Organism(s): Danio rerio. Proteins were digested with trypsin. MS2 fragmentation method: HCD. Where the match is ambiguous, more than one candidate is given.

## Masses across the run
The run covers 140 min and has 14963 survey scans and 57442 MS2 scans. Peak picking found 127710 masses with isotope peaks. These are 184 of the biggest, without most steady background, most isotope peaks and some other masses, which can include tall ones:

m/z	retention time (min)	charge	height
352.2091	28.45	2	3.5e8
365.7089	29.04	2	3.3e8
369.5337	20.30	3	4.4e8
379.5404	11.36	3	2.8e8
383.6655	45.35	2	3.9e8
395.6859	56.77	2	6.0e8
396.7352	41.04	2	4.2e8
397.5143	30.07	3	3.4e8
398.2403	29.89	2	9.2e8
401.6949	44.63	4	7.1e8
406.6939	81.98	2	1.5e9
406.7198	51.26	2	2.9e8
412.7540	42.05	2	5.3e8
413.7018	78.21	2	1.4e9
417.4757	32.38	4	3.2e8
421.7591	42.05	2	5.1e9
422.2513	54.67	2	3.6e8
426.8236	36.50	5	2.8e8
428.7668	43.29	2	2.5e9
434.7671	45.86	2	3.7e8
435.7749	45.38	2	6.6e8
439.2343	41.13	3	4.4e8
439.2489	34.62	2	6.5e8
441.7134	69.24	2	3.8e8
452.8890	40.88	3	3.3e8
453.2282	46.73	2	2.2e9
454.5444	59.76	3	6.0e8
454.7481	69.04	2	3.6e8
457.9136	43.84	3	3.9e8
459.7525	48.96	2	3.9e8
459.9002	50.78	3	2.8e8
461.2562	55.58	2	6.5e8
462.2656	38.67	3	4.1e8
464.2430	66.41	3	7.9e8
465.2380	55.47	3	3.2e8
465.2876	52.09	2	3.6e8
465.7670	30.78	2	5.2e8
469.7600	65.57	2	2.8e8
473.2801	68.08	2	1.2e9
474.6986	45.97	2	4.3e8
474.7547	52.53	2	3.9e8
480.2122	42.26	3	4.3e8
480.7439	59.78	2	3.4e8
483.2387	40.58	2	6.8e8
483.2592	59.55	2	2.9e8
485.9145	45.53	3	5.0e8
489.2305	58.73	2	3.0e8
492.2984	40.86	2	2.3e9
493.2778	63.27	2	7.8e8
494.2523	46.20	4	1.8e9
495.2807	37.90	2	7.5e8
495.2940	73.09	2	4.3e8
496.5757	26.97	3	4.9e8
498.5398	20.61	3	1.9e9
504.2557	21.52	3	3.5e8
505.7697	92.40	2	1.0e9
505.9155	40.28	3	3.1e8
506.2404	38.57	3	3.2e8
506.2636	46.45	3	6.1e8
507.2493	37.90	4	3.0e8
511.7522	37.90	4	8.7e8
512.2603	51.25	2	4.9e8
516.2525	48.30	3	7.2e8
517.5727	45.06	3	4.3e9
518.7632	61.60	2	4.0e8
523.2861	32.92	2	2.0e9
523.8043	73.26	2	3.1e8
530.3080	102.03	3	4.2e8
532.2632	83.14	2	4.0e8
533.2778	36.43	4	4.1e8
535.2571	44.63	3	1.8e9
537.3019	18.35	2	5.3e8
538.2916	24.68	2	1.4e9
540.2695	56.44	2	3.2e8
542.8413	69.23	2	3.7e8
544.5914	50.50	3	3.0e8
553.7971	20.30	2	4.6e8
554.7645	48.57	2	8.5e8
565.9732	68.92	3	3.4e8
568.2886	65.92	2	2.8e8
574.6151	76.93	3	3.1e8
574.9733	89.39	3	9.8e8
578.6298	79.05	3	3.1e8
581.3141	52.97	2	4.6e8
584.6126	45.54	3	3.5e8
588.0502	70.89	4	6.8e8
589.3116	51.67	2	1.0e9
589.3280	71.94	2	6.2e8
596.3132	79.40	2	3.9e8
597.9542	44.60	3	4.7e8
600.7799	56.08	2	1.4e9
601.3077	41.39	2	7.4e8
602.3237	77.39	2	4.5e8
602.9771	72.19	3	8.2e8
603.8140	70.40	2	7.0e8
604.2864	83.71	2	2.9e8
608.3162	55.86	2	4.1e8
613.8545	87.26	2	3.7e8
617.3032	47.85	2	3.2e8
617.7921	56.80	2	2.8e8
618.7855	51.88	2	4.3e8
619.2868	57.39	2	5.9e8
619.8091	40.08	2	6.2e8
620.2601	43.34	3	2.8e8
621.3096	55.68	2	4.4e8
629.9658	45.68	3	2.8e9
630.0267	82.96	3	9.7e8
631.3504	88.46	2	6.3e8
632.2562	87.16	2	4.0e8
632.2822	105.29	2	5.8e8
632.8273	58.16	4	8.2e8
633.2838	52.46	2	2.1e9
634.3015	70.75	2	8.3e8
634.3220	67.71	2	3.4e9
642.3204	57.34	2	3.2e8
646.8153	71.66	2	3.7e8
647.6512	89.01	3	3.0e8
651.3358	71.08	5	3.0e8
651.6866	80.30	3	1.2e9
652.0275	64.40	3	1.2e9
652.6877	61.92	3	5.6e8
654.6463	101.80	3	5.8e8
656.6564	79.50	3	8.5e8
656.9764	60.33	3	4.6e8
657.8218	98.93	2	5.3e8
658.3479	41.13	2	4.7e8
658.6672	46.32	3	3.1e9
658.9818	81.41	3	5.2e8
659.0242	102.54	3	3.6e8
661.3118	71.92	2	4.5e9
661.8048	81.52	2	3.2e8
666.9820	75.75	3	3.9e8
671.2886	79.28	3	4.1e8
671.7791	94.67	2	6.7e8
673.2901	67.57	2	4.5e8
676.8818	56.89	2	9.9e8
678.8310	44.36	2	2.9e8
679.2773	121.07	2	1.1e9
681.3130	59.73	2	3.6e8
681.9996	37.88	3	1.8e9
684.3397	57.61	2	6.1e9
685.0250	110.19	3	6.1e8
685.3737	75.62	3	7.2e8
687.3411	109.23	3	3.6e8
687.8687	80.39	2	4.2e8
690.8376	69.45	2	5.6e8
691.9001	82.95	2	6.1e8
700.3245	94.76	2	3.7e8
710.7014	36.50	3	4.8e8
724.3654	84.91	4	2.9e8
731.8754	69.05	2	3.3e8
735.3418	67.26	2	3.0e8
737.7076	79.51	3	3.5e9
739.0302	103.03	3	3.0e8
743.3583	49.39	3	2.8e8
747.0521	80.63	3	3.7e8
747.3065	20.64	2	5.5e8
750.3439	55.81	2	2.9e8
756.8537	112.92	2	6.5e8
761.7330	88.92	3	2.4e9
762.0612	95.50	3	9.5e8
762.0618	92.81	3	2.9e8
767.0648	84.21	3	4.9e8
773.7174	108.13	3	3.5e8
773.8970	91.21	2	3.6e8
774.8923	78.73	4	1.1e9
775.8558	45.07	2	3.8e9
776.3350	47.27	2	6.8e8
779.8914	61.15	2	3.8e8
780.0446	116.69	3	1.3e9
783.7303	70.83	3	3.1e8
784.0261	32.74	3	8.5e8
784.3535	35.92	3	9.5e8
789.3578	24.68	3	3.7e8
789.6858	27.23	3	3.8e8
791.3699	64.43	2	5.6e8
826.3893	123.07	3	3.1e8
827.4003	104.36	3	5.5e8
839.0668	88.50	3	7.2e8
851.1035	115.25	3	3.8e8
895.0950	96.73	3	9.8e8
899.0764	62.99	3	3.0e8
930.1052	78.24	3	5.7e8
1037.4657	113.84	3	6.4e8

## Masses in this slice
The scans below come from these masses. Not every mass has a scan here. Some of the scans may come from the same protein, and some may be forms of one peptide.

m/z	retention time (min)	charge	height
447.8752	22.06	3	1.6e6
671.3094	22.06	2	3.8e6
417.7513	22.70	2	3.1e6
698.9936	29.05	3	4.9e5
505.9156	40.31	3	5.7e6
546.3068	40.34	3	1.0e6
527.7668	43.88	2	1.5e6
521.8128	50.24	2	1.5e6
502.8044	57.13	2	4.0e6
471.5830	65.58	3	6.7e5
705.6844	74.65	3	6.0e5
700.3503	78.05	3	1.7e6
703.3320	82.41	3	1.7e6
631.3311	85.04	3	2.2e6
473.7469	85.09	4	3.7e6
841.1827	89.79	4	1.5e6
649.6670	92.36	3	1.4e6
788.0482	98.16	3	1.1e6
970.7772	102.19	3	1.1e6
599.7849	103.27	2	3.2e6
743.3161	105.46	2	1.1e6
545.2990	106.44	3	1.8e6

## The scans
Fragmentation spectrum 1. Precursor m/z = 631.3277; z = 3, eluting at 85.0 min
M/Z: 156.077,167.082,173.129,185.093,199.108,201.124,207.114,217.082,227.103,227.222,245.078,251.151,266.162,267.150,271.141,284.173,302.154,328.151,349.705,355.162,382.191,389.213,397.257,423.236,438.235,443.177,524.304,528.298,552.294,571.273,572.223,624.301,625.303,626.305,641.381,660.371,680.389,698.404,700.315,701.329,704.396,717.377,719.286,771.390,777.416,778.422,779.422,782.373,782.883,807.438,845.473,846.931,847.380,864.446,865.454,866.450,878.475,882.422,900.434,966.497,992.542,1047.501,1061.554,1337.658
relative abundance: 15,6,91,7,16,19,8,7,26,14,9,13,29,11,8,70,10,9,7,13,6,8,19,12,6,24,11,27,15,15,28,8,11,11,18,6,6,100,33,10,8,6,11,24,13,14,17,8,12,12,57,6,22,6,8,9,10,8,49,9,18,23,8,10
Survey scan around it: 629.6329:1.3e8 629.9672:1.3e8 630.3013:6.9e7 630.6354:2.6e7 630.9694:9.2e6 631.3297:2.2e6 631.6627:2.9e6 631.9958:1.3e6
Sequence: SIKPETDEFFGLMLHK (confidence 99%)
Ions assigned: a2 173.129; PE-CO internal 199.108; b2 201.124; TD internal 217.082; PE internal 227.103; DE internal 245.078; LH internal 251.151; y2-H2O 266.162; y2 284.173; GLM internal 302.154; PET internal 328.151; y6 2+ 349.705; MLH internal 382.191; y3 397.257; y7 2+ 423.236; PETD internal 443.177; y4 528.298; y9-H2O 2+ 552.294; PETDE internal 572.223; b11 2+ 626.305; y5 641.381; y6 698.404; PETDEF internal 719.286; b7 771.390; y7 845.473; b8-H2O 882.422; b8 900.434; y8 992.542; b9 1047.501; y11 1337.658

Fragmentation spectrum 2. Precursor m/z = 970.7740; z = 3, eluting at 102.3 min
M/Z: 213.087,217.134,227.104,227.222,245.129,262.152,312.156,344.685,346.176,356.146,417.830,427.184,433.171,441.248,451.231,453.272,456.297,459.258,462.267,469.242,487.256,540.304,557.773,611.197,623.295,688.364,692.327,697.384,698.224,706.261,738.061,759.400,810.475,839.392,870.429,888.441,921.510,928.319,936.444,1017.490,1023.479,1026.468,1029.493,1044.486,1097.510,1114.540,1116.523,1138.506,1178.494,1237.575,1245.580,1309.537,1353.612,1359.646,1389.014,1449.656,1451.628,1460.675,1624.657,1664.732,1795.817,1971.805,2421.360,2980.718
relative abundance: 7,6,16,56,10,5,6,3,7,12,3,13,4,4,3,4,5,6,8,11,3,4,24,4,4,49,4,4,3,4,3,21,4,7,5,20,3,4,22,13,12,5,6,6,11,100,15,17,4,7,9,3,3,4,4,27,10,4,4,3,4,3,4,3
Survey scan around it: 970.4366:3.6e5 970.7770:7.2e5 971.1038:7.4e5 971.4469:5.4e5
Sequence: SLGTGAPIIESPYGDGC[+45.9877]MPEEAPESISR via the M+1 peak (confidence 90%)
Ions assigned: PE internal 227.104; y2-NH3 245.129; y2 262.152; y6 2+ 344.685; PEE internal 356.146; PEEA internal 427.184; PYGD internal 433.171; PIIE internal 453.272; a6 459.258; y4 462.267; b6-H2O 469.242; b6 487.256; PIIES internal 540.304; y10 2+ 557.773; y11 2+ 623.295; y6 688.364; b8 697.384; y7 759.400; b9 810.475; y8-H2O 870.429; y8 888.441; b10-H2O 921.510; y9 1017.490; y10-NH3 1097.510; y10 1114.540; y11 1245.580; b17 1664.732

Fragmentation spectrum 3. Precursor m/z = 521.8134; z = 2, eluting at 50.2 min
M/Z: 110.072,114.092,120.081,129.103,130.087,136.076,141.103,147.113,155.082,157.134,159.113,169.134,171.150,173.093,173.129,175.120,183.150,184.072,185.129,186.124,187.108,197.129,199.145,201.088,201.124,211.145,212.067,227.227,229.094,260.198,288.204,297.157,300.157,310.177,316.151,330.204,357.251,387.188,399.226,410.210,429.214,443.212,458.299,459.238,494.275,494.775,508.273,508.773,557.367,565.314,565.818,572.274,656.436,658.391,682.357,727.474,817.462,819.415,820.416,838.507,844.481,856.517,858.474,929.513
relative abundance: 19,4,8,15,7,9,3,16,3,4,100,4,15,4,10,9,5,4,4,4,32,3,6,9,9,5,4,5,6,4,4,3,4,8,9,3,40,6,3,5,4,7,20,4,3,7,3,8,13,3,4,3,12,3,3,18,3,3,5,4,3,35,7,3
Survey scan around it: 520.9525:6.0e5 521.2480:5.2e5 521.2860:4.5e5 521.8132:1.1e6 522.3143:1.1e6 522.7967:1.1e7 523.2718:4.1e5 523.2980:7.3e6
Sequence: SVEAVVTPLK (confidence 99%)
Ions assigned: y1-H2O 129.103; y1-NH3 130.087; y1 147.113; a2 159.113; VV-CO internal 171.150; EA-CO internal 173.093; VT-CO internal 173.129; PL-CO internal 183.150; b2 187.108; VV internal 199.145; EA internal 201.088; VT internal 201.124; PL internal 211.145; y2 260.198; VEA internal 300.157; b3 316.151; y3 357.251; b4 387.188; VEAV internal 399.226; y4 458.299; y5 557.367; y6 656.436; y7 727.474; y8-H2O 838.507; y8 856.517

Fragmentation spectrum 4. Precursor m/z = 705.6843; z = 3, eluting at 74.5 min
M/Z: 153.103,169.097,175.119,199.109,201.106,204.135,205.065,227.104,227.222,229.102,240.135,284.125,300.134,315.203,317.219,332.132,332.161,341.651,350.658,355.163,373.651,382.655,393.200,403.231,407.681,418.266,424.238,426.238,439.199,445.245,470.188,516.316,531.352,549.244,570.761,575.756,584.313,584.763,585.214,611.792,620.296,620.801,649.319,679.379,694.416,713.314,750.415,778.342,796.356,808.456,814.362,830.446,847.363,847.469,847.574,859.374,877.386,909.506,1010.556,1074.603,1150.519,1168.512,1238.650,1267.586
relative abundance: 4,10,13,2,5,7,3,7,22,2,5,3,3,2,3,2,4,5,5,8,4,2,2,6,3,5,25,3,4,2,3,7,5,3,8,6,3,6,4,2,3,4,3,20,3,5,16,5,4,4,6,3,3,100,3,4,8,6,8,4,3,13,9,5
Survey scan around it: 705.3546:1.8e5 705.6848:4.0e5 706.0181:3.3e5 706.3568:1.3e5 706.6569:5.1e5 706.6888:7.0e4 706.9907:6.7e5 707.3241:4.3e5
Sequence: M[Oxidation]GGTYHTLPMTTNYLTIGK (confidence 99%)
Ions assigned: y2 204.135; b2 205.065; y3 317.219; b6 2+ 332.132; b7-H2O 2+ 373.651; b7 2+ 382.655; y4 418.266; b8 2+ 439.199; y5 531.352; y6 694.416; y7 808.456; b8-H2O 859.374; b8 877.386; y8 909.506; y9 1010.556; y11 1238.650

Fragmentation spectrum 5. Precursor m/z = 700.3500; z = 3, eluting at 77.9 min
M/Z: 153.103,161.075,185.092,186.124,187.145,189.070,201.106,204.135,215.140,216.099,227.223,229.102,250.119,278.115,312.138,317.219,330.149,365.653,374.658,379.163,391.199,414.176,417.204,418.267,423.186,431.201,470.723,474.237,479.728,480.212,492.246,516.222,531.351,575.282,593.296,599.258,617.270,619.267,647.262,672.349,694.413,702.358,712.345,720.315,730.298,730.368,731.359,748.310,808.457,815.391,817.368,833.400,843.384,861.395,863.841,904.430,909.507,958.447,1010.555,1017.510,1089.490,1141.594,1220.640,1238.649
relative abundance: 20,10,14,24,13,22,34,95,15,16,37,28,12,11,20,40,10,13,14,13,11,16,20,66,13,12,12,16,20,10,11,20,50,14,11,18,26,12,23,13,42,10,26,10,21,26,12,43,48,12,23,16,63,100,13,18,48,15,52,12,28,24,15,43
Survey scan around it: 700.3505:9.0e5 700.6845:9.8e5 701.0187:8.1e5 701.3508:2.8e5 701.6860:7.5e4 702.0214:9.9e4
Compared with scan 4, this peptide measures about 16.00 Da lighter. Shared peaks include that scan's y3, y4, y5, y6, y7, y8, y9 and y11. Shifted by that mass, divided by the ion's charge: that scan's b7 2+ to 374.658, b8 to 861.395, b8 2+ to 431.201.
Sequence: MGGTYHTLPMTTNYLTIGK (confidence 99%)
Ions assigned: a2 161.075; y2-H2O 186.124; TL-CO internal 187.145; b2 189.070; PM-CO internal 201.106; y2 204.135; TL internal 215.140; TN internal 216.099; PM internal 229.102; NY-CO internal 250.119; NY internal 278.115; PMT-H2O internal 312.138; y3 317.219; PMT internal 330.149; b7-H2O 2+ 365.653; b7 2+ 374.658; TNY internal 379.163; NYL internal 391.199; y4 418.267; b8 2+ 431.201; b9-H2O 2+ 470.723; b9 2+ 479.728; TTNY internal 480.212; TNYL internal 492.246; y5 531.351; a6 619.267; b6 647.262; y6 694.413; a7 720.315; b7-H2O 730.298; b7 748.310; y7 808.457; a8 833.400; b8-H2O 843.384; b8 861.395; y8 909.507; b9 958.447; y9 1010.555; b10 1089.490; y10 1141.594; y11-H2O 1220.640; y11 1238.649

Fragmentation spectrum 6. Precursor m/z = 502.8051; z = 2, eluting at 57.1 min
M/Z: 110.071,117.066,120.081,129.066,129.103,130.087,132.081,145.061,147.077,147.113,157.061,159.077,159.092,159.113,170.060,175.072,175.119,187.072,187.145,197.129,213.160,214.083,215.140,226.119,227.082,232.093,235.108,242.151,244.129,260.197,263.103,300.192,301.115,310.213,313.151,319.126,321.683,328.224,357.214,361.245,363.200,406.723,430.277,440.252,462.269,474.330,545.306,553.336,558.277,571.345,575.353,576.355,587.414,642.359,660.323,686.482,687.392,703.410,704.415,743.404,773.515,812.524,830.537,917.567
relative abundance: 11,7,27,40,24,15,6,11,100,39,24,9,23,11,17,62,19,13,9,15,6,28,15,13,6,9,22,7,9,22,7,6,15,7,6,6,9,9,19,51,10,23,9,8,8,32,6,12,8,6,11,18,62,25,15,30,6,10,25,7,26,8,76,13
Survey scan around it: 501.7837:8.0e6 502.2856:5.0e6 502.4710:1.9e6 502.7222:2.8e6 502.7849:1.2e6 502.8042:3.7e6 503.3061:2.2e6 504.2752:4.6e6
Sequence: SSGSVLITLK (confidence 99%)
Ions assigned: SG-CO internal 117.066; y1-H2O 129.103; y1-NH3 130.087; SG internal 145.061; a2 147.077; y1 147.113; b2-H2O 157.061; b2 175.072; IT-CO internal 187.145; IT-H2O internal 197.129; VL internal 213.160; b3-H2O 214.083; IT internal 215.140; GSV-H2O internal 226.119; b3 232.093; GSV internal 244.129; y2 260.197; SVL internal 300.192; b4-H2O 301.115; LIT-H2O internal 310.213; b4 319.126; LIT internal 328.224; GSVL internal 357.214; y3 361.245; y4 474.330; y5 587.414; y6 686.482; y7 773.515; y8-H2O 812.524; y8 830.537; y9 917.567
Another precursor seems to contribute: DAIQLVSTR/2 at m/z 501.78, with y1 175.119; b2 187.072; y3 363.200; y4 462.269; y5 575.353; y6 703.410

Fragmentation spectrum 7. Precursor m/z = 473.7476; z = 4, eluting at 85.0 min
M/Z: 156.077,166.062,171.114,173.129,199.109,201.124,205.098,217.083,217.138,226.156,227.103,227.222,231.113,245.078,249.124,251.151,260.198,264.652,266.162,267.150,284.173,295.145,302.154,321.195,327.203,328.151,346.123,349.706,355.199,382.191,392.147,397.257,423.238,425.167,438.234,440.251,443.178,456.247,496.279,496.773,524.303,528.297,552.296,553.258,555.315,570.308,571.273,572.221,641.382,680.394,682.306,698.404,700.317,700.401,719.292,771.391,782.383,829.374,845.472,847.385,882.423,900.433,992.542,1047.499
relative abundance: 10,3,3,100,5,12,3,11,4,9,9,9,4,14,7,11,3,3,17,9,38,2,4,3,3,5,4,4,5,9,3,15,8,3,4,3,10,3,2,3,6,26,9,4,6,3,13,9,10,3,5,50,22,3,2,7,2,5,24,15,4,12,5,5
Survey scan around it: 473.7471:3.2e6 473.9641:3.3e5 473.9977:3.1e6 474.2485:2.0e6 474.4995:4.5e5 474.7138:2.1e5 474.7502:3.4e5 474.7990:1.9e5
Same neutral mass as scan 1, at another charge and at about the same time. Recurring here: that scan's y3, y4, y5, y6, y6 2+, y7, y7 2+ and y8.
Sequence: SIKPETDEFFGLMLHK (confidence 99%)
Ions assigned: GL internal 171.114; a2 173.129; PE-CO internal 199.109; b2 201.124; FG internal 205.098; TD internal 217.083; KP internal 226.156; PE internal 227.103; DE internal 245.078; LH internal 251.151; y4 2+ 264.652; y2-H2O 266.162; FF-CO internal 267.150; y2 284.173; FF internal 295.145; GLM internal 302.154; y5 2+ 321.195; PET internal 328.151; ETD internal 346.123; y6 2+ 349.706; KPE internal 355.199; MLH internal 382.191; DEF internal 392.147; y3 397.257; y7 2+ 423.238; PETD internal 443.178; KPET internal 456.247; y8 2+ 496.773; y4 528.297; y9-H2O 2+ 552.296; b5 555.315; PETDE internal 572.221; y5 641.382; y6 698.404; PETDEF internal 719.292; b7 771.391; y13 2+ 782.383; y7 845.472; b8-H2O 882.423; b8 900.433; y8 992.542; b9 1047.499

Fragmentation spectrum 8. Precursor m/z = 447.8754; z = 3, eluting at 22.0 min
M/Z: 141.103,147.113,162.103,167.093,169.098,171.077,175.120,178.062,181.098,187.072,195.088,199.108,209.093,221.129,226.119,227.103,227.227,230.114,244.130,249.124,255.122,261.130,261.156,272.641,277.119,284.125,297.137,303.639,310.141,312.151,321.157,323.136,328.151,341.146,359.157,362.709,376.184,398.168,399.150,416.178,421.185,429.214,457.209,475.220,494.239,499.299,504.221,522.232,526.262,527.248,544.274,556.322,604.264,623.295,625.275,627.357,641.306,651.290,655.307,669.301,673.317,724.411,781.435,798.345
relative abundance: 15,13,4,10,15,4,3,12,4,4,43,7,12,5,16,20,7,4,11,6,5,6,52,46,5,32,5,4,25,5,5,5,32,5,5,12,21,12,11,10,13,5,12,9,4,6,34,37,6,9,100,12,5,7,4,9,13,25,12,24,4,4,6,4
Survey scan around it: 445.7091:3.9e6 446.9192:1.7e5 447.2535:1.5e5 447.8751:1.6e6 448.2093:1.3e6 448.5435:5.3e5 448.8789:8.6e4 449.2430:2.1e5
Sequence: GHPETFEPADNK (confidence 99%)
Ions assigned: PA-CO internal 141.103; y1 147.113; a2 167.093; PA internal 169.098; AD internal 187.072; b2 195.088; PE-CO internal 199.108; PE-H2O internal 209.093; TF-CO internal 221.129; PE internal 227.103; y2-NH3 244.130; TF internal 249.124; y2 261.156; y5 2+ 272.641; FE internal 277.119; PAD internal 284.125; PET-H2O internal 310.141; PET internal 328.151; y3-NH3 359.157; y3 376.184; PADN internal 398.168; b4 421.185; y4-H2O 429.214; PETF internal 475.220; a5 494.239; b5-H2O 504.221; b5 522.232; y5-H2O 526.262; y5-NH3 527.248; y5 544.274; PETFE internal 604.264; a6 641.306; b6-H2O 651.290; y6-H2O 655.307; b6 669.301; y6 673.317; b7 798.345

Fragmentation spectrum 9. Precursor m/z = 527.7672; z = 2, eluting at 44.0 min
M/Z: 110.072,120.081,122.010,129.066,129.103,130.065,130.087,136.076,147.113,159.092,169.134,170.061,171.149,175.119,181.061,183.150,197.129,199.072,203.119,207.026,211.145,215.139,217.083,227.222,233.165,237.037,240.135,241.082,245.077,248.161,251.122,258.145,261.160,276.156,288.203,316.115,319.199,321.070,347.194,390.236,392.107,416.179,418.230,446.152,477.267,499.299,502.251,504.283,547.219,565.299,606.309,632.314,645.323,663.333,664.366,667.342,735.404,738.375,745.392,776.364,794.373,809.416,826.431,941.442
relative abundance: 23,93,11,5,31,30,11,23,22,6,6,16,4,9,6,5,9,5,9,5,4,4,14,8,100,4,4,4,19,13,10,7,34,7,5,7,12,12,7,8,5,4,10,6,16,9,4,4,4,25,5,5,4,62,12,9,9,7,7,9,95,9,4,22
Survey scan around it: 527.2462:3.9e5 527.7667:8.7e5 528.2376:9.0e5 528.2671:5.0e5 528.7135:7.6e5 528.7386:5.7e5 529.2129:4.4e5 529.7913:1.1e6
Sequence: LFMGESAATK (confidence 99%)
Ions assigned: imm F 120.081; y1-H2O 129.103; y1-NH3 130.087; y1 147.113; ES-H2O internal 199.072; ES internal 217.083; a2 233.165; y2 248.161; b2 261.160; y3 319.199; y4 390.236; y5 477.267; y6 606.309; y7-H2O 645.323; y7 663.333; y8-H2O 776.364; y8 794.373; y9 941.442

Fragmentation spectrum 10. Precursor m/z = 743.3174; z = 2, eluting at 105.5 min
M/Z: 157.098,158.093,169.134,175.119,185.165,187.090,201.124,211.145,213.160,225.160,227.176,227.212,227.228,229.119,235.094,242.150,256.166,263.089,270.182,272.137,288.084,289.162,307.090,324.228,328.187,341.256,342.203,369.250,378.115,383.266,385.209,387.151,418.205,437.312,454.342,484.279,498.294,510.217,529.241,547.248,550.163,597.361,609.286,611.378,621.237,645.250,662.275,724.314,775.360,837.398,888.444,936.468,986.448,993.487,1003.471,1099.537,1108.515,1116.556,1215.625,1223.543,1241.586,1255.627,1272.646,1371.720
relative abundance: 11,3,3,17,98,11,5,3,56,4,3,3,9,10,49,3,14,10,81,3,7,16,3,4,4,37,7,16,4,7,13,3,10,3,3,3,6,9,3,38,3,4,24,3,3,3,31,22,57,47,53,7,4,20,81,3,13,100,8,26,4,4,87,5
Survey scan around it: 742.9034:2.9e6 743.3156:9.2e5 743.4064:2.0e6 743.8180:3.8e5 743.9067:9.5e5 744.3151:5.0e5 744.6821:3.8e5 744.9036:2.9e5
Sequence: C[+45.9877]LDDGVLDVSVC[+45.9877]R (confidence 90%)
Ions assigned: y1-NH3 158.093; y1 175.119; a2 235.094; b2 263.089; GVL internal 270.182; DDG internal 288.084; y2-NH3 307.090; VLD internal 328.187; b3 378.115; DGVL internal 385.209; DDGV internal 387.151; y4 510.217; b5 550.163; y5 609.286; y6 724.314; y7 837.398; y8 936.468; y9 993.487; y10 1108.515; y11 1223.543

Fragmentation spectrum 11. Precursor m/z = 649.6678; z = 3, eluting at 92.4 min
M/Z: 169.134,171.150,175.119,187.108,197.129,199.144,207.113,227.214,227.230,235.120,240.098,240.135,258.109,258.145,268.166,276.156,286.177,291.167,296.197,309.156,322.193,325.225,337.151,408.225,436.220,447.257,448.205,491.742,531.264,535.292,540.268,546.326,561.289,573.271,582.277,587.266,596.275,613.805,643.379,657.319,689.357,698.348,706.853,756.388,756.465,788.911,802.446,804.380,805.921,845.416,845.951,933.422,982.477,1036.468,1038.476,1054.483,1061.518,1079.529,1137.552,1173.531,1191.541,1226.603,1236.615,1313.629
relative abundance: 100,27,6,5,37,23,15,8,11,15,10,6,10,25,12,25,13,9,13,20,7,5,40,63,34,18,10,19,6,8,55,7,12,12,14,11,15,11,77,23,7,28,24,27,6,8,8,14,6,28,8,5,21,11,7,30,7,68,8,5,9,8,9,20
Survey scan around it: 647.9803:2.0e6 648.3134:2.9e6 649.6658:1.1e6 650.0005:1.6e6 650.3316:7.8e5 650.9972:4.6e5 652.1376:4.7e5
Sequence: [Gln->pyro-Glu]-QGAPVVVSFPHFHLGDEK (confidence 99%)
Ions assigned: PV-CO internal 169.134; VV-CO internal 171.150; VS internal 187.108; PV internal 197.129; VV internal 199.144; PH internal 235.120; b3 240.098; y2-H2O 258.145; APV internal 268.166; y2 276.156; VVS internal 286.177; PVV internal 296.197; a4 309.156; b4 337.151; a5 408.225; b5 436.220; y4 448.205; y8 2+ 491.742; y9-H2O 2+ 531.264; b6 535.292; y9 2+ 540.268; y5 561.289; y10 2+ 613.805; y11 2+ 657.319; PHFHLG internal 689.357; y6 698.348; y12 2+ 706.853; y13 2+ 756.388; y14 2+ 805.921; y7 845.416; y8 982.477; y9-H2O 1061.518; y9 1079.529; y10 1226.603; y11 1313.629

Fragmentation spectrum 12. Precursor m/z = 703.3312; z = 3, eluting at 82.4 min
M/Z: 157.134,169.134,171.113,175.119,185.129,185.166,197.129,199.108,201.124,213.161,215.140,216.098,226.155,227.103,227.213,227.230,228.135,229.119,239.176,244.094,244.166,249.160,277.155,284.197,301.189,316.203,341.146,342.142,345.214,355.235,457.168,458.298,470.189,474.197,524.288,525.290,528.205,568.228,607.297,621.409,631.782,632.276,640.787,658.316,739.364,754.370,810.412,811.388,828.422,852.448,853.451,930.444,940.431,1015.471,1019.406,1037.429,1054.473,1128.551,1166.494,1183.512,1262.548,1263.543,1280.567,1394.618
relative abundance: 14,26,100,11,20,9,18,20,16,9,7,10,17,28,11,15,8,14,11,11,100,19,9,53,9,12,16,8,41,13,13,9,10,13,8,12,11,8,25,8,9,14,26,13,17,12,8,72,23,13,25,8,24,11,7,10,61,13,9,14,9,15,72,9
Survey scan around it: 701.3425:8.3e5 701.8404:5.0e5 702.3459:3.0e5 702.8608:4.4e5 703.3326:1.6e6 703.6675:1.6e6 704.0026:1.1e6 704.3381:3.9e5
Sequence: AVLASGTNNPENEGFC[+45.9877]LTPK (confidence 90%)
Ions assigned: LA-CO internal 157.134; b2 171.113; LA internal 185.129; VL-CO internal 185.166; LT-H2O internal 197.129; TP internal 199.108; VL internal 213.161; LT internal 215.140; TN internal 216.098; y2-H2O 226.155; PE internal 227.103; EN internal 244.094; y2 244.166; b3 284.197; NPE internal 341.146; y3 345.214; b4 355.235; y4 458.298; PENE internal 470.189; y5 607.297; y11-H2O 2+ 631.782; y11-NH3 2+ 632.276; y11 2+ 640.787; y6 754.370; b9-H2O 810.412; y7 811.388; b9 828.422; y8 940.431; y9 1054.473; y10-NH3 1166.494; y10 1183.512; y11-H2O 1262.548; y11-NH3 1263.543; y11 1280.567; y12 1394.618

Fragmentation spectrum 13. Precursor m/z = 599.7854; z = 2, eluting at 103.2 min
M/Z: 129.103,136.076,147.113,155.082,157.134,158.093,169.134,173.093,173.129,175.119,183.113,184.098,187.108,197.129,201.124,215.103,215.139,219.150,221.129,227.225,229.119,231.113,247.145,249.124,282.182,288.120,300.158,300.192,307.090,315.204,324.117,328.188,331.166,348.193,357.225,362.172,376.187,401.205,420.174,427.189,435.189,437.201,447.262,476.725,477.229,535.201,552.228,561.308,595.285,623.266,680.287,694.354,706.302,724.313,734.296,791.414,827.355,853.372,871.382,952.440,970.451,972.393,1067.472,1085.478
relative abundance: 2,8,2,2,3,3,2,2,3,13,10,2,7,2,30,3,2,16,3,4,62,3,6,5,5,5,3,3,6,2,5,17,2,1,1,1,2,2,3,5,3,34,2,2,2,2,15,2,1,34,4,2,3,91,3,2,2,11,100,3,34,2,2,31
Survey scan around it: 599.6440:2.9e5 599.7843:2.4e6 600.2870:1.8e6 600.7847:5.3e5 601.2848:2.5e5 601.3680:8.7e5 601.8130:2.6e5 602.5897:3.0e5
Sequence: LDVFTADLC[+45.9877]R (confidence 90%)
Ions assigned: TA-H2O internal 155.082; y1-NH3 158.093; TA internal 173.093; y1 175.119; DV-CO internal 187.108; a2 201.124; DV internal 215.103; VF-CO internal 219.150; FT-CO internal 221.129; b2 229.119; FT-H2O internal 231.113; VF internal 247.145; FT internal 249.124; TAD internal 288.120; ADL internal 300.158; a3 300.192; y2-NH3 307.090; y2 324.117; b3 328.188; VFT internal 348.193; DVF internal 362.172; TADL internal 401.205; y3-NH3 420.174; y7-H2O 2+ 427.189; FTAD internal 435.189; y3 437.201; y8-H2O 2+ 476.725; y8-H2O 2+ M+1 477.229; y4-NH3 535.201; y4 552.228; y5 623.266; y6-H2O 706.302; y6 724.313; y7-H2O 853.372; y7 871.382; y8-H2O 952.440; y8 970.451; y9-H2O 1067.472; y9 1085.478

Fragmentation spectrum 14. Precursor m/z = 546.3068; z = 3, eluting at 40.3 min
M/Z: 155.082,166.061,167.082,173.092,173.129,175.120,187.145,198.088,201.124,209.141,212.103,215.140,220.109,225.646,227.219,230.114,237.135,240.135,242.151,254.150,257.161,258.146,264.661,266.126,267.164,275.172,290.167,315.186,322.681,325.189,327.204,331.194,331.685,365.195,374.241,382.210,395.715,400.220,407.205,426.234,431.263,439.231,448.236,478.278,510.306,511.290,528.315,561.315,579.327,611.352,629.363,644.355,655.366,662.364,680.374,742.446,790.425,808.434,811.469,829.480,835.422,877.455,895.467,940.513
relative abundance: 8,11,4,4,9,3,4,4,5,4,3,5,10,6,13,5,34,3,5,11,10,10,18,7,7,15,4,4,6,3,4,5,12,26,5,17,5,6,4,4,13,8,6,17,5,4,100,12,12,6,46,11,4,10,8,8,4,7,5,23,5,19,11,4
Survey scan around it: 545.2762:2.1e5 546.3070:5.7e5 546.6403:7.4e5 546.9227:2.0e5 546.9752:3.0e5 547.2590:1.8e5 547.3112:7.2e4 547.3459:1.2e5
Sequence: VHQLTTQSLTPGVQK (confidence 99%)
Ions assigned: PG internal 155.082; SL-CO internal 173.129; LT-CO internal 187.145; SL internal 201.124; a2 209.141; TQ-H2O internal 212.103; LT internal 215.140; TQ internal 230.114; b2 237.135; QL internal 242.151; PGV internal 254.150; y2-H2O 257.161; y2-NH3 258.146; y5 2+ 264.661; HQ internal 266.126; y2 275.172; b5 2+ 290.167; y6 2+ 315.186; b6-H2O 2+ 331.685; b3 365.195; y3 374.241; PGVQ internal 382.210; b7-H2O 2+ 395.715; y4 431.263; b8-H2O 2+ 439.231; b8 2+ 448.236; b4 478.278; y5-NH3 511.290; y5 528.315; b5-H2O 561.315; b5 579.327; y6-H2O 611.352; y6 629.363; b6-H2O 662.364; b6 680.374; y7 742.446; b7-H2O 790.425; b7 808.434; y8-H2O 811.469; y8 829.480; b8-H2O 877.455; b8 895.467; y9-NH3 940.513

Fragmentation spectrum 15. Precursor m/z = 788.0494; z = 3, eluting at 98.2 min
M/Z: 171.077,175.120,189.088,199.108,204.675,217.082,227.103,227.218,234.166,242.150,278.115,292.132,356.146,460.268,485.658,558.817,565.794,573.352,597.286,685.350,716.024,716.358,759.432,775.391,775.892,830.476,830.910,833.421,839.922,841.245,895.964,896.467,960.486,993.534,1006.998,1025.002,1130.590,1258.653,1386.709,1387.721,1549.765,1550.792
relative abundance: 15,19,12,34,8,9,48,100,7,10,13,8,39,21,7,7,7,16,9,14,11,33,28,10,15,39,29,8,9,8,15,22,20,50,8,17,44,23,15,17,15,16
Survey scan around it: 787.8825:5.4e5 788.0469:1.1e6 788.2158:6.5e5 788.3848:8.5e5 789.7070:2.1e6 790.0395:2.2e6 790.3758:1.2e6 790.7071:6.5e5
Sequence: ESPEELQYQQHYAWLWVR (confidence 99%)
Ions assigned: y1 175.120; a2 189.088; PE-CO internal 199.108; b2 217.082; PE internal 227.103; LQ internal 242.150; QY internal 292.132; PEE internal 356.146; y3 460.268; y8 2+ 565.794; y4 573.352; PEELQ internal 597.286; y10-NH3 2+ 685.350; y16 3+ 716.024; y5 759.432; y11 2+ 775.391; y11 2+ M+1 775.892; y6 830.476; y12-NH3 2+ 830.910; y13 2+ 895.964; y13 2+ M+1 896.467; y14 2+ 960.486; y7 993.534; y15 2+ 1025.002; y8 1130.590; y9 1258.653; y10 1386.709; y10 M+1 1387.721; y11 1549.765

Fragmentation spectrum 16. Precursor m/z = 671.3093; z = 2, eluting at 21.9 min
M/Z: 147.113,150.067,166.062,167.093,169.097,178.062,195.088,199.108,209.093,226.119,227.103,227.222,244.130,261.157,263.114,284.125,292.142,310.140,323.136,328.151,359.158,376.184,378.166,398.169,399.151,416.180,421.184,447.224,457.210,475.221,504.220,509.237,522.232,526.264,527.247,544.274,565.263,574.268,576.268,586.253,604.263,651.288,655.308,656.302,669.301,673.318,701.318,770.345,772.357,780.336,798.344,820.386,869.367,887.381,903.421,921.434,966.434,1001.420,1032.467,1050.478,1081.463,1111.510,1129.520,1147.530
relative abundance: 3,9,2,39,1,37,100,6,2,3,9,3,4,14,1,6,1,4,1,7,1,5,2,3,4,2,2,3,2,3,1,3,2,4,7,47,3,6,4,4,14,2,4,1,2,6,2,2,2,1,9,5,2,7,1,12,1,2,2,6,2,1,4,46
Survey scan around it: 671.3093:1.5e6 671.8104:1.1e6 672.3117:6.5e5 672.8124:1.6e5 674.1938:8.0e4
The same neutral mass as scan 8, in a different charge state and at about the same time. The peaks in common include scan 8's b5, b6, b7, y1, y2, y3, y5 and y6.
Sequence: GHPETFEPADNK (confidence 99%)
Ions assigned: y1 147.113; a2 167.093; PA internal 169.097; b2 195.088; PE-CO internal 199.108; PE-H2O internal 209.093; PE internal 227.103; y2-NH3 244.130; y2 261.157; PAD internal 284.125; b3 292.142; PET-H2O internal 310.140; PET internal 328.151; y3-NH3 359.158; y3 376.184; ETF internal 378.166; PADN internal 398.169; b4 421.184; y4 447.224; PETF internal 475.221; b5-H2O 504.220; b5 522.232; y5-H2O 526.264; y5-NH3 527.247; y5 544.274; y10-H2O 2+ 565.263; y10 2+ 574.268; PETFE internal 604.263; b6-H2O 651.288; y6-H2O 655.308; b6 669.301; y6 673.318; PETFEP internal 701.318; a7 770.345; b7-H2O 780.336; b7 798.344; y7 820.386; y8-H2O 903.421; y8 921.434; b9 966.434; y9-H2O 1032.467; y9 1050.478; b10 1081.463; y10-H2O 1129.520; y10 1147.530

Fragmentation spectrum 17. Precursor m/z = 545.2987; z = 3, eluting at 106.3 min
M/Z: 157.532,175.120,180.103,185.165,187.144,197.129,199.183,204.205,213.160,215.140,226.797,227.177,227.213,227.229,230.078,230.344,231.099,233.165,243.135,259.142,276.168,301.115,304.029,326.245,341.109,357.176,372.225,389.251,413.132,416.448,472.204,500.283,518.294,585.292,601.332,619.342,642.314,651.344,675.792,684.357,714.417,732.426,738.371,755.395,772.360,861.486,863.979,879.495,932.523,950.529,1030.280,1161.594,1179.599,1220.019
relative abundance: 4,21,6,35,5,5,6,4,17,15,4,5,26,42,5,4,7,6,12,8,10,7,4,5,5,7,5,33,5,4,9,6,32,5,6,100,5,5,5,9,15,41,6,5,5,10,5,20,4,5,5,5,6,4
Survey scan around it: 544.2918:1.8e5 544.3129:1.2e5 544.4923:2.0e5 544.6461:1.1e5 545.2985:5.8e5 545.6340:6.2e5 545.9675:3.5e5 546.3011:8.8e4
Sequence: VLLENDAFLTELTR (confidence 99%)
Ions assigned: y1 175.120; a2 185.165; LT-CO internal 187.144; LT-H2O internal 197.129; LL-CO internal 199.183; b2 213.160; LT internal 215.140; LL internal 227.177; ND internal 230.078; TE internal 231.099; LE internal 243.135; y2-NH3 259.142; y2 276.168; NDA internal 301.115; b3 326.245; LEN internal 357.176; y3-NH3 372.225; y3 389.251; LEND internal 472.204; y4-H2O 500.283; y4 518.294; y5-H2O 601.332; y5 619.342; b6 684.357; y6-H2O 714.417; y6 732.426; b7-NH3 738.371; b7 755.395; y7-H2O 861.486; y7 879.495; y8-H2O 932.523; y8 950.529; y10-H2O 1161.594; y10 1179.599

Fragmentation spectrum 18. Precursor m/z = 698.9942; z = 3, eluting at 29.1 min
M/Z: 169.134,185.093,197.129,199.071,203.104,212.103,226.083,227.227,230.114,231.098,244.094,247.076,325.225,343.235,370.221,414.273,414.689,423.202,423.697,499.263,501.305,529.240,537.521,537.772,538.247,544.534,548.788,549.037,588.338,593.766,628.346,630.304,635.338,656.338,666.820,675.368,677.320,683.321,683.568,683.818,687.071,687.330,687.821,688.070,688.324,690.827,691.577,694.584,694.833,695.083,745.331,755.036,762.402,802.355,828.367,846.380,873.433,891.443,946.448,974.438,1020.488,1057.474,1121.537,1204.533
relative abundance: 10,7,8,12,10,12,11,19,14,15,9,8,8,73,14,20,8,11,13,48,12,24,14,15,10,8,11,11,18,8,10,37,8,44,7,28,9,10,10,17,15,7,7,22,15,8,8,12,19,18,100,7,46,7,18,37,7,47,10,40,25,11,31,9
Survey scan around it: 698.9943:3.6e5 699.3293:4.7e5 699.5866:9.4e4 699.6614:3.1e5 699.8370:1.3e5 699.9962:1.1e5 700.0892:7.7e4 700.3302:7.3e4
Sequence: RAAAEMDTQTEESSSSAPVK (confidence 99%)
Ions assigned: PV-CO internal 169.134; PV internal 197.129; TE-CO internal 203.104; TQ-H2O internal 212.103; TQ internal 230.114; TE internal 231.098; MD internal 247.076; y3-H2O 325.225; y3 343.235; b4 370.221; y4 414.273; b8-H2O 2+ 414.689; b8 2+ 423.697; b5 499.263; y5 501.305; b10-H2O 2+ 529.240; b10 2+ 538.247; y6 588.338; b11-H2O 2+ 593.766; b6 630.304; y13-H2O 2+ 666.820; y7 675.368; b7 745.331; y8 762.402; b8-H2O 828.367; b8 846.380; y9-H2O 873.433; y9 891.443; a9 946.448; b9 974.438; y10 1020.488; b10-H2O 1057.474; y11 1121.537; b11 1204.533

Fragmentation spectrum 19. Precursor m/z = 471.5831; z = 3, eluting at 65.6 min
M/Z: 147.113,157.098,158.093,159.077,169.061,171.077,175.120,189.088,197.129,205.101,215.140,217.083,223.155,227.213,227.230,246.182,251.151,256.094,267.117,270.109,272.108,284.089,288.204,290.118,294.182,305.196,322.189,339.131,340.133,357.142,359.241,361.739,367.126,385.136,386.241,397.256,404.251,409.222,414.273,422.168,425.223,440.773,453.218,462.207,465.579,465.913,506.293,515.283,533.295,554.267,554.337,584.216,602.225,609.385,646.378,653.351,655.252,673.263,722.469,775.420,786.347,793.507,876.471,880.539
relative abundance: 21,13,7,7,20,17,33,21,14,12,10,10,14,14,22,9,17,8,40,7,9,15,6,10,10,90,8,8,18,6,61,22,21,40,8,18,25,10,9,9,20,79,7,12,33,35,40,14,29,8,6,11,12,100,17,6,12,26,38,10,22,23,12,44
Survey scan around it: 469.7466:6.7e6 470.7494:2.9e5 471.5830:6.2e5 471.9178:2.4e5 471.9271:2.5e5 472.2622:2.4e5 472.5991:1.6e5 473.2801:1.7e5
Sequence: QGDTMSALHIALR (confidence 99%)
Ions assigned: a2 158.093; SA internal 159.077; b2-NH3 169.061; y1 175.120; DT-CO internal 189.088; DT internal 217.083; LH-CO internal 223.155; LH internal 251.151; MSA-H2O internal 272.108; b3-NH3 284.089; y2 288.204; MSA internal 290.118; y5 2+ 305.196; ALH internal 322.189; y3 359.241; y6 2+ 361.739; b4-NH3 385.136; y7 2+ 397.256; SALH internal 409.222; y8 2+ 440.773; b9-H2O 2+ 462.207; prec-H2O 3+ 465.579; prec-H2O 3+ M+1 465.913; y9 2+ 506.293; b11-H2O 2+ 554.267; b6-H2O 602.225; y5 609.385; b7-H2O 673.263; y6 722.469; b8-H2O 786.347; y7 793.507; y8 880.539

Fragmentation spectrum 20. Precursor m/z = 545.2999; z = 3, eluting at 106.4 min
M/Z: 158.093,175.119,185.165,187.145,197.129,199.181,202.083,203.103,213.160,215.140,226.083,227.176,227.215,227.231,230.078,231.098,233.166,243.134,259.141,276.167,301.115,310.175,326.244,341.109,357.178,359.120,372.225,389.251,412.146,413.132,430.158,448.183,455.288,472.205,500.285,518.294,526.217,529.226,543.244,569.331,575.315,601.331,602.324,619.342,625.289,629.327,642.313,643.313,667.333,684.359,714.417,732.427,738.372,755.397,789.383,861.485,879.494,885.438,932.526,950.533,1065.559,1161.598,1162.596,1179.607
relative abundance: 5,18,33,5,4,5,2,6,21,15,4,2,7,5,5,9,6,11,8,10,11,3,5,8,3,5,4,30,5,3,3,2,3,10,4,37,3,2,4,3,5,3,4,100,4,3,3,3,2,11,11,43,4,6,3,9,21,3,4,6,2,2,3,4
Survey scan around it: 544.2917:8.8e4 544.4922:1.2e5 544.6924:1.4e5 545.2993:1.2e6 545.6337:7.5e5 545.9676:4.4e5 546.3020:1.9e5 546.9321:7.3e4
The same precursor as scan 17 and at about the same time. Shared peaks include scan 17's y2, y3, y4, y5, y6, y7, y8 and y10.
Sequence: VLLENDAFLTELTR (confidence 99%)
Ions assigned: y1-NH3 158.093; y1 175.119; a2 185.165; LT-CO internal 187.145; LT-H2O internal 197.129; LL-CO internal 199.181; ND-CO internal 202.083; TE-CO internal 203.103; b2 213.160; LT internal 215.140; LL internal 227.176; ND internal 230.078; TE internal 231.098; LE internal 243.134; y2-NH3 259.141; y2 276.167; NDA internal 301.115; y5 2+ 310.175; b3 326.244; END-H2O internal 341.109; LEN internal 357.178; END internal 359.120; y3-NH3 372.225; y3 389.251; ENDA internal 430.158; NDAF internal 448.183; b4 455.288; LEND internal 472.205; y4-H2O 500.285; y4 518.294; b5 569.331; y5-H2O 601.331; y5 619.342; b6-NH3 667.333; b6 684.359; y6-H2O 714.417; y6 732.427; b7-NH3 738.372; b7 755.397; y7-H2O 861.485; y7 879.494; b8-NH3 885.438; y8-H2O 932.526; y8 950.533; y9 1065.559; y10-H2O 1161.598; y10-H2O M+1 1162.596; y10 1179.607

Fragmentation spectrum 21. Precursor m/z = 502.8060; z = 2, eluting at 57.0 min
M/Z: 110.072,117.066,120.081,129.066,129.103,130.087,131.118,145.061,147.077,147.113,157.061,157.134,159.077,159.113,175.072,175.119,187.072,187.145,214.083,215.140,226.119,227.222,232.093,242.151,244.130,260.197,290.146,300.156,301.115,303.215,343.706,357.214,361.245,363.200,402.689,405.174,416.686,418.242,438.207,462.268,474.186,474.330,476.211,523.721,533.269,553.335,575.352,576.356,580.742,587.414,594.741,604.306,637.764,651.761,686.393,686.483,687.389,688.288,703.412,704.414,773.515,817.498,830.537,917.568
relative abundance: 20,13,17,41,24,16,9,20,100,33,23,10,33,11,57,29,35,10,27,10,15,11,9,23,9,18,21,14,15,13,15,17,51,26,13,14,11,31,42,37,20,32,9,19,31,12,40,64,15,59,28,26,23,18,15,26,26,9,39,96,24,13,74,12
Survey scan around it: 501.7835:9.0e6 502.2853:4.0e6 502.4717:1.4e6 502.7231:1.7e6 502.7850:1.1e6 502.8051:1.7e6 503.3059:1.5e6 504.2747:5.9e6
The same precursor as scan 6 and at about the same time. Shared peaks include scan 6's y2, y3, y4, y5, y6, y7, y8 and y9.
Sequence: SSGSVLITLK (confidence 99%)
Ions assigned: y1-H2O 129.103; y1-NH3 130.087; a2 147.077; y1 147.113; b2-H2O 157.061; b2 175.072; b3-H2O 214.083; GSV-H2O internal 226.119; b3 232.093; GSV internal 244.130; y2 260.197; b4-H2O 301.115; GSVL internal 357.214; y3 361.245; y4 474.330; y5 587.414; y6 686.483; y7 773.515; y8 830.537; y9 917.568
Another precursor seems to contribute: DAIQLVSTR/2 at m/z 501.78, with y1 175.119; b2 187.072; b3 300.156; y3 363.200; y4 462.268; y5 575.352; y6 703.412

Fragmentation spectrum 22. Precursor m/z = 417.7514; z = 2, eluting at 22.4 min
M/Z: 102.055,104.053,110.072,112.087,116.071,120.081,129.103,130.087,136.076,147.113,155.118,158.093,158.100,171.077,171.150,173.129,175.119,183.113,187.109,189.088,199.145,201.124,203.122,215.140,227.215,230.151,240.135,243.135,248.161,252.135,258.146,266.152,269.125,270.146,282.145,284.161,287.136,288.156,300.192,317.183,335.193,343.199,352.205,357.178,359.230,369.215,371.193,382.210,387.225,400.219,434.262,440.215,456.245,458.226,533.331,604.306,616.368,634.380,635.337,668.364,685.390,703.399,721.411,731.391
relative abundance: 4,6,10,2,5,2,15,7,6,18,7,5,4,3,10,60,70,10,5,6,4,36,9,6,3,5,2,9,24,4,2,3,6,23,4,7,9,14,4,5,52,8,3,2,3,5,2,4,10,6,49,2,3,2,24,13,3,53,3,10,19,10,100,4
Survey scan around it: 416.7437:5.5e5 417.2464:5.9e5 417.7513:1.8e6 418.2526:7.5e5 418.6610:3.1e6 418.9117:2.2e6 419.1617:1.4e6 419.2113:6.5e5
Sequence: ISTVVSTK (confidence 99%)
Ions assigned: y1-H2O 129.103; y1-NH3 130.087; y1 147.113; ST-H2O internal 171.077; VV-CO internal 171.150; a2 173.129; b2-H2O 183.113; VS internal 187.109; ST internal 189.088; VV internal 199.145; b2 201.124; y2-H2O 230.151; y2 248.161; STV-H2O internal 270.146; b3-H2O 284.161; STV internal 288.156; TVV internal 300.192; y3-H2O 317.183; y3 335.193; y7-H2O 2+ 352.205; STVV internal 387.225; y4 434.262; y5 533.331; y6-H2O 616.368; y6 634.380; y7-H2O 703.399; y7 721.411

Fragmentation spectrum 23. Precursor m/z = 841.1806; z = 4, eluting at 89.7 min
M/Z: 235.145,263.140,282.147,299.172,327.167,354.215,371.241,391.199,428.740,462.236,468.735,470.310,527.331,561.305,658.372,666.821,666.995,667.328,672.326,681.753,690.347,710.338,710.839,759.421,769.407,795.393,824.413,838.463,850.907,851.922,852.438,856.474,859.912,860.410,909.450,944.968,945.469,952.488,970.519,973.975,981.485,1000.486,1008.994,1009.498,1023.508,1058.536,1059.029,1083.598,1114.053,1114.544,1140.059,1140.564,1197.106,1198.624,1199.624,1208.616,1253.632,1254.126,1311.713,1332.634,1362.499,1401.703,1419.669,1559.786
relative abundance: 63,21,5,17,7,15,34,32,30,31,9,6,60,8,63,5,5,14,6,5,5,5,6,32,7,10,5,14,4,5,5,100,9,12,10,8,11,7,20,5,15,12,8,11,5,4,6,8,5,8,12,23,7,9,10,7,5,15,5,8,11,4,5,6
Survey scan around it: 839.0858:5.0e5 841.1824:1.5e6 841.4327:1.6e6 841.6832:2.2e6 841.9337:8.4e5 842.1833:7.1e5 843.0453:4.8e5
Sequence: YVQAVEGLSPVHEQHQTFLDLNPTMGVPVR (confidence 99%)
Ions assigned: a2 235.145; b2 263.140; VQA internal 299.172; y3-NH3 354.215; y3 371.241; b3 391.199; y8 2+ 428.740; b4 462.236; y4 470.310; y5 527.331; b5 561.305; y6 658.372; b6 690.347; y7 759.421; y8-H2O 838.463; y8 856.474; y9 970.519; y10 1083.598; b20 2+ 1140.059; b20 2+ M+1 1140.564; y11 1198.624; y11 M+1 1199.624; b22 2+ 1253.632; b22 2+ M+1 1254.126; y12 1311.713

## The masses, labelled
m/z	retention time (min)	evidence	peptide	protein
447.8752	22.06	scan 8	GHPETFEPADNK	srp14
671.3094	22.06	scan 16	GHPETFEPADNK	srp14
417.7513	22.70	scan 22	ISTVVSTK	srp14
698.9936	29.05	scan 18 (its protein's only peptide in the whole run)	RAAAEMDTQTEESSSSAPVK	pno1 (rests on one peptide)
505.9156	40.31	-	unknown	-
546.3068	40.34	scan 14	VHQLTTQSLTPGVQK	anln2
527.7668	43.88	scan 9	LFMGESAATK	mt-nd5
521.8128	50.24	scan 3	SVEAVVTPLK	anln2
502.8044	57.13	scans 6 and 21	SSGSVLITLK	srp14
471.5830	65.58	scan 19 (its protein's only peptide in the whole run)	QGDTMSALHIALR	arpc5lb (rests on one peptide)
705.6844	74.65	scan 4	M[Oxidation]GGTYHTLPMTTNYLTIGK	mt-nd5
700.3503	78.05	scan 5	MGGTYHTLPMTTNYLTIGK	mt-nd5
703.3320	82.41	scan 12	AVLASGTNNPENEGFC[+45.9877]LTPK	scarb2b
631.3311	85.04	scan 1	SIKPETDEFFGLMLHK	scarb2b
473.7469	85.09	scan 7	SIKPETDEFFGLMLHK	scarb2b
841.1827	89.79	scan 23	YVQAVEGLSPVHEQHQTFLDLNPTMGVPVR	scarb2b
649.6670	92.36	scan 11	[Gln->pyro-Glu]-QGAPVVVSFPHFHLGDEK	scarb2b
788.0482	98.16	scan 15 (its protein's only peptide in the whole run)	ESPEELQYQQHYAWLWVR	focad (rests on one peptide)
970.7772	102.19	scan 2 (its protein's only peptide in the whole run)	SLGTGAPIIESPYGDGC[+45.9877]MPEEAPESISR via the M+1 peak	cstf2 (rests on one peptide)
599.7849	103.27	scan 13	LDVFTADLC[+45.9877]R	scarb2b
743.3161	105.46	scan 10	C[+45.9877]LDDGVLDVSVC[+45.9877]R	scarb2b
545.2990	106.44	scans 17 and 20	VLLENDAFLTELTR	srp14

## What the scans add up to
- Scans 1, 7, 10, 11, 12, 13 and 23: 6 peptides of Lysosome membrane protein 2 isoform X1 (scarb2b, A0A2R8Q7M1). These scans cover residues 195-210, 271-280, 305-324 and 326-386 of its 523 residues.
- Scans 3 and 14: 2 peptides of Anillin, actin binding protein 2 isoform X1 (anln2, A0AC58HTJ6). These scans cover residues 467-476 and 517-531 of its 968 residues.
- Scans 4, 5 and 9: 2 peptides of NADH-ubiquinone oxidoreductase chain 5 (mt-nd5, Q9MIY0). These scans cover residues 360-378 and 542-551 of its 606 residues.
- Scans 6, 8, 16, 17, 20, 21 and 22: 4 peptides of Signal recognition particle 14 kDa protein (srp14, Q4V9I5). These scans cover residues 2-15, 22-31, 44-55 and 67-74 of its 110 residues.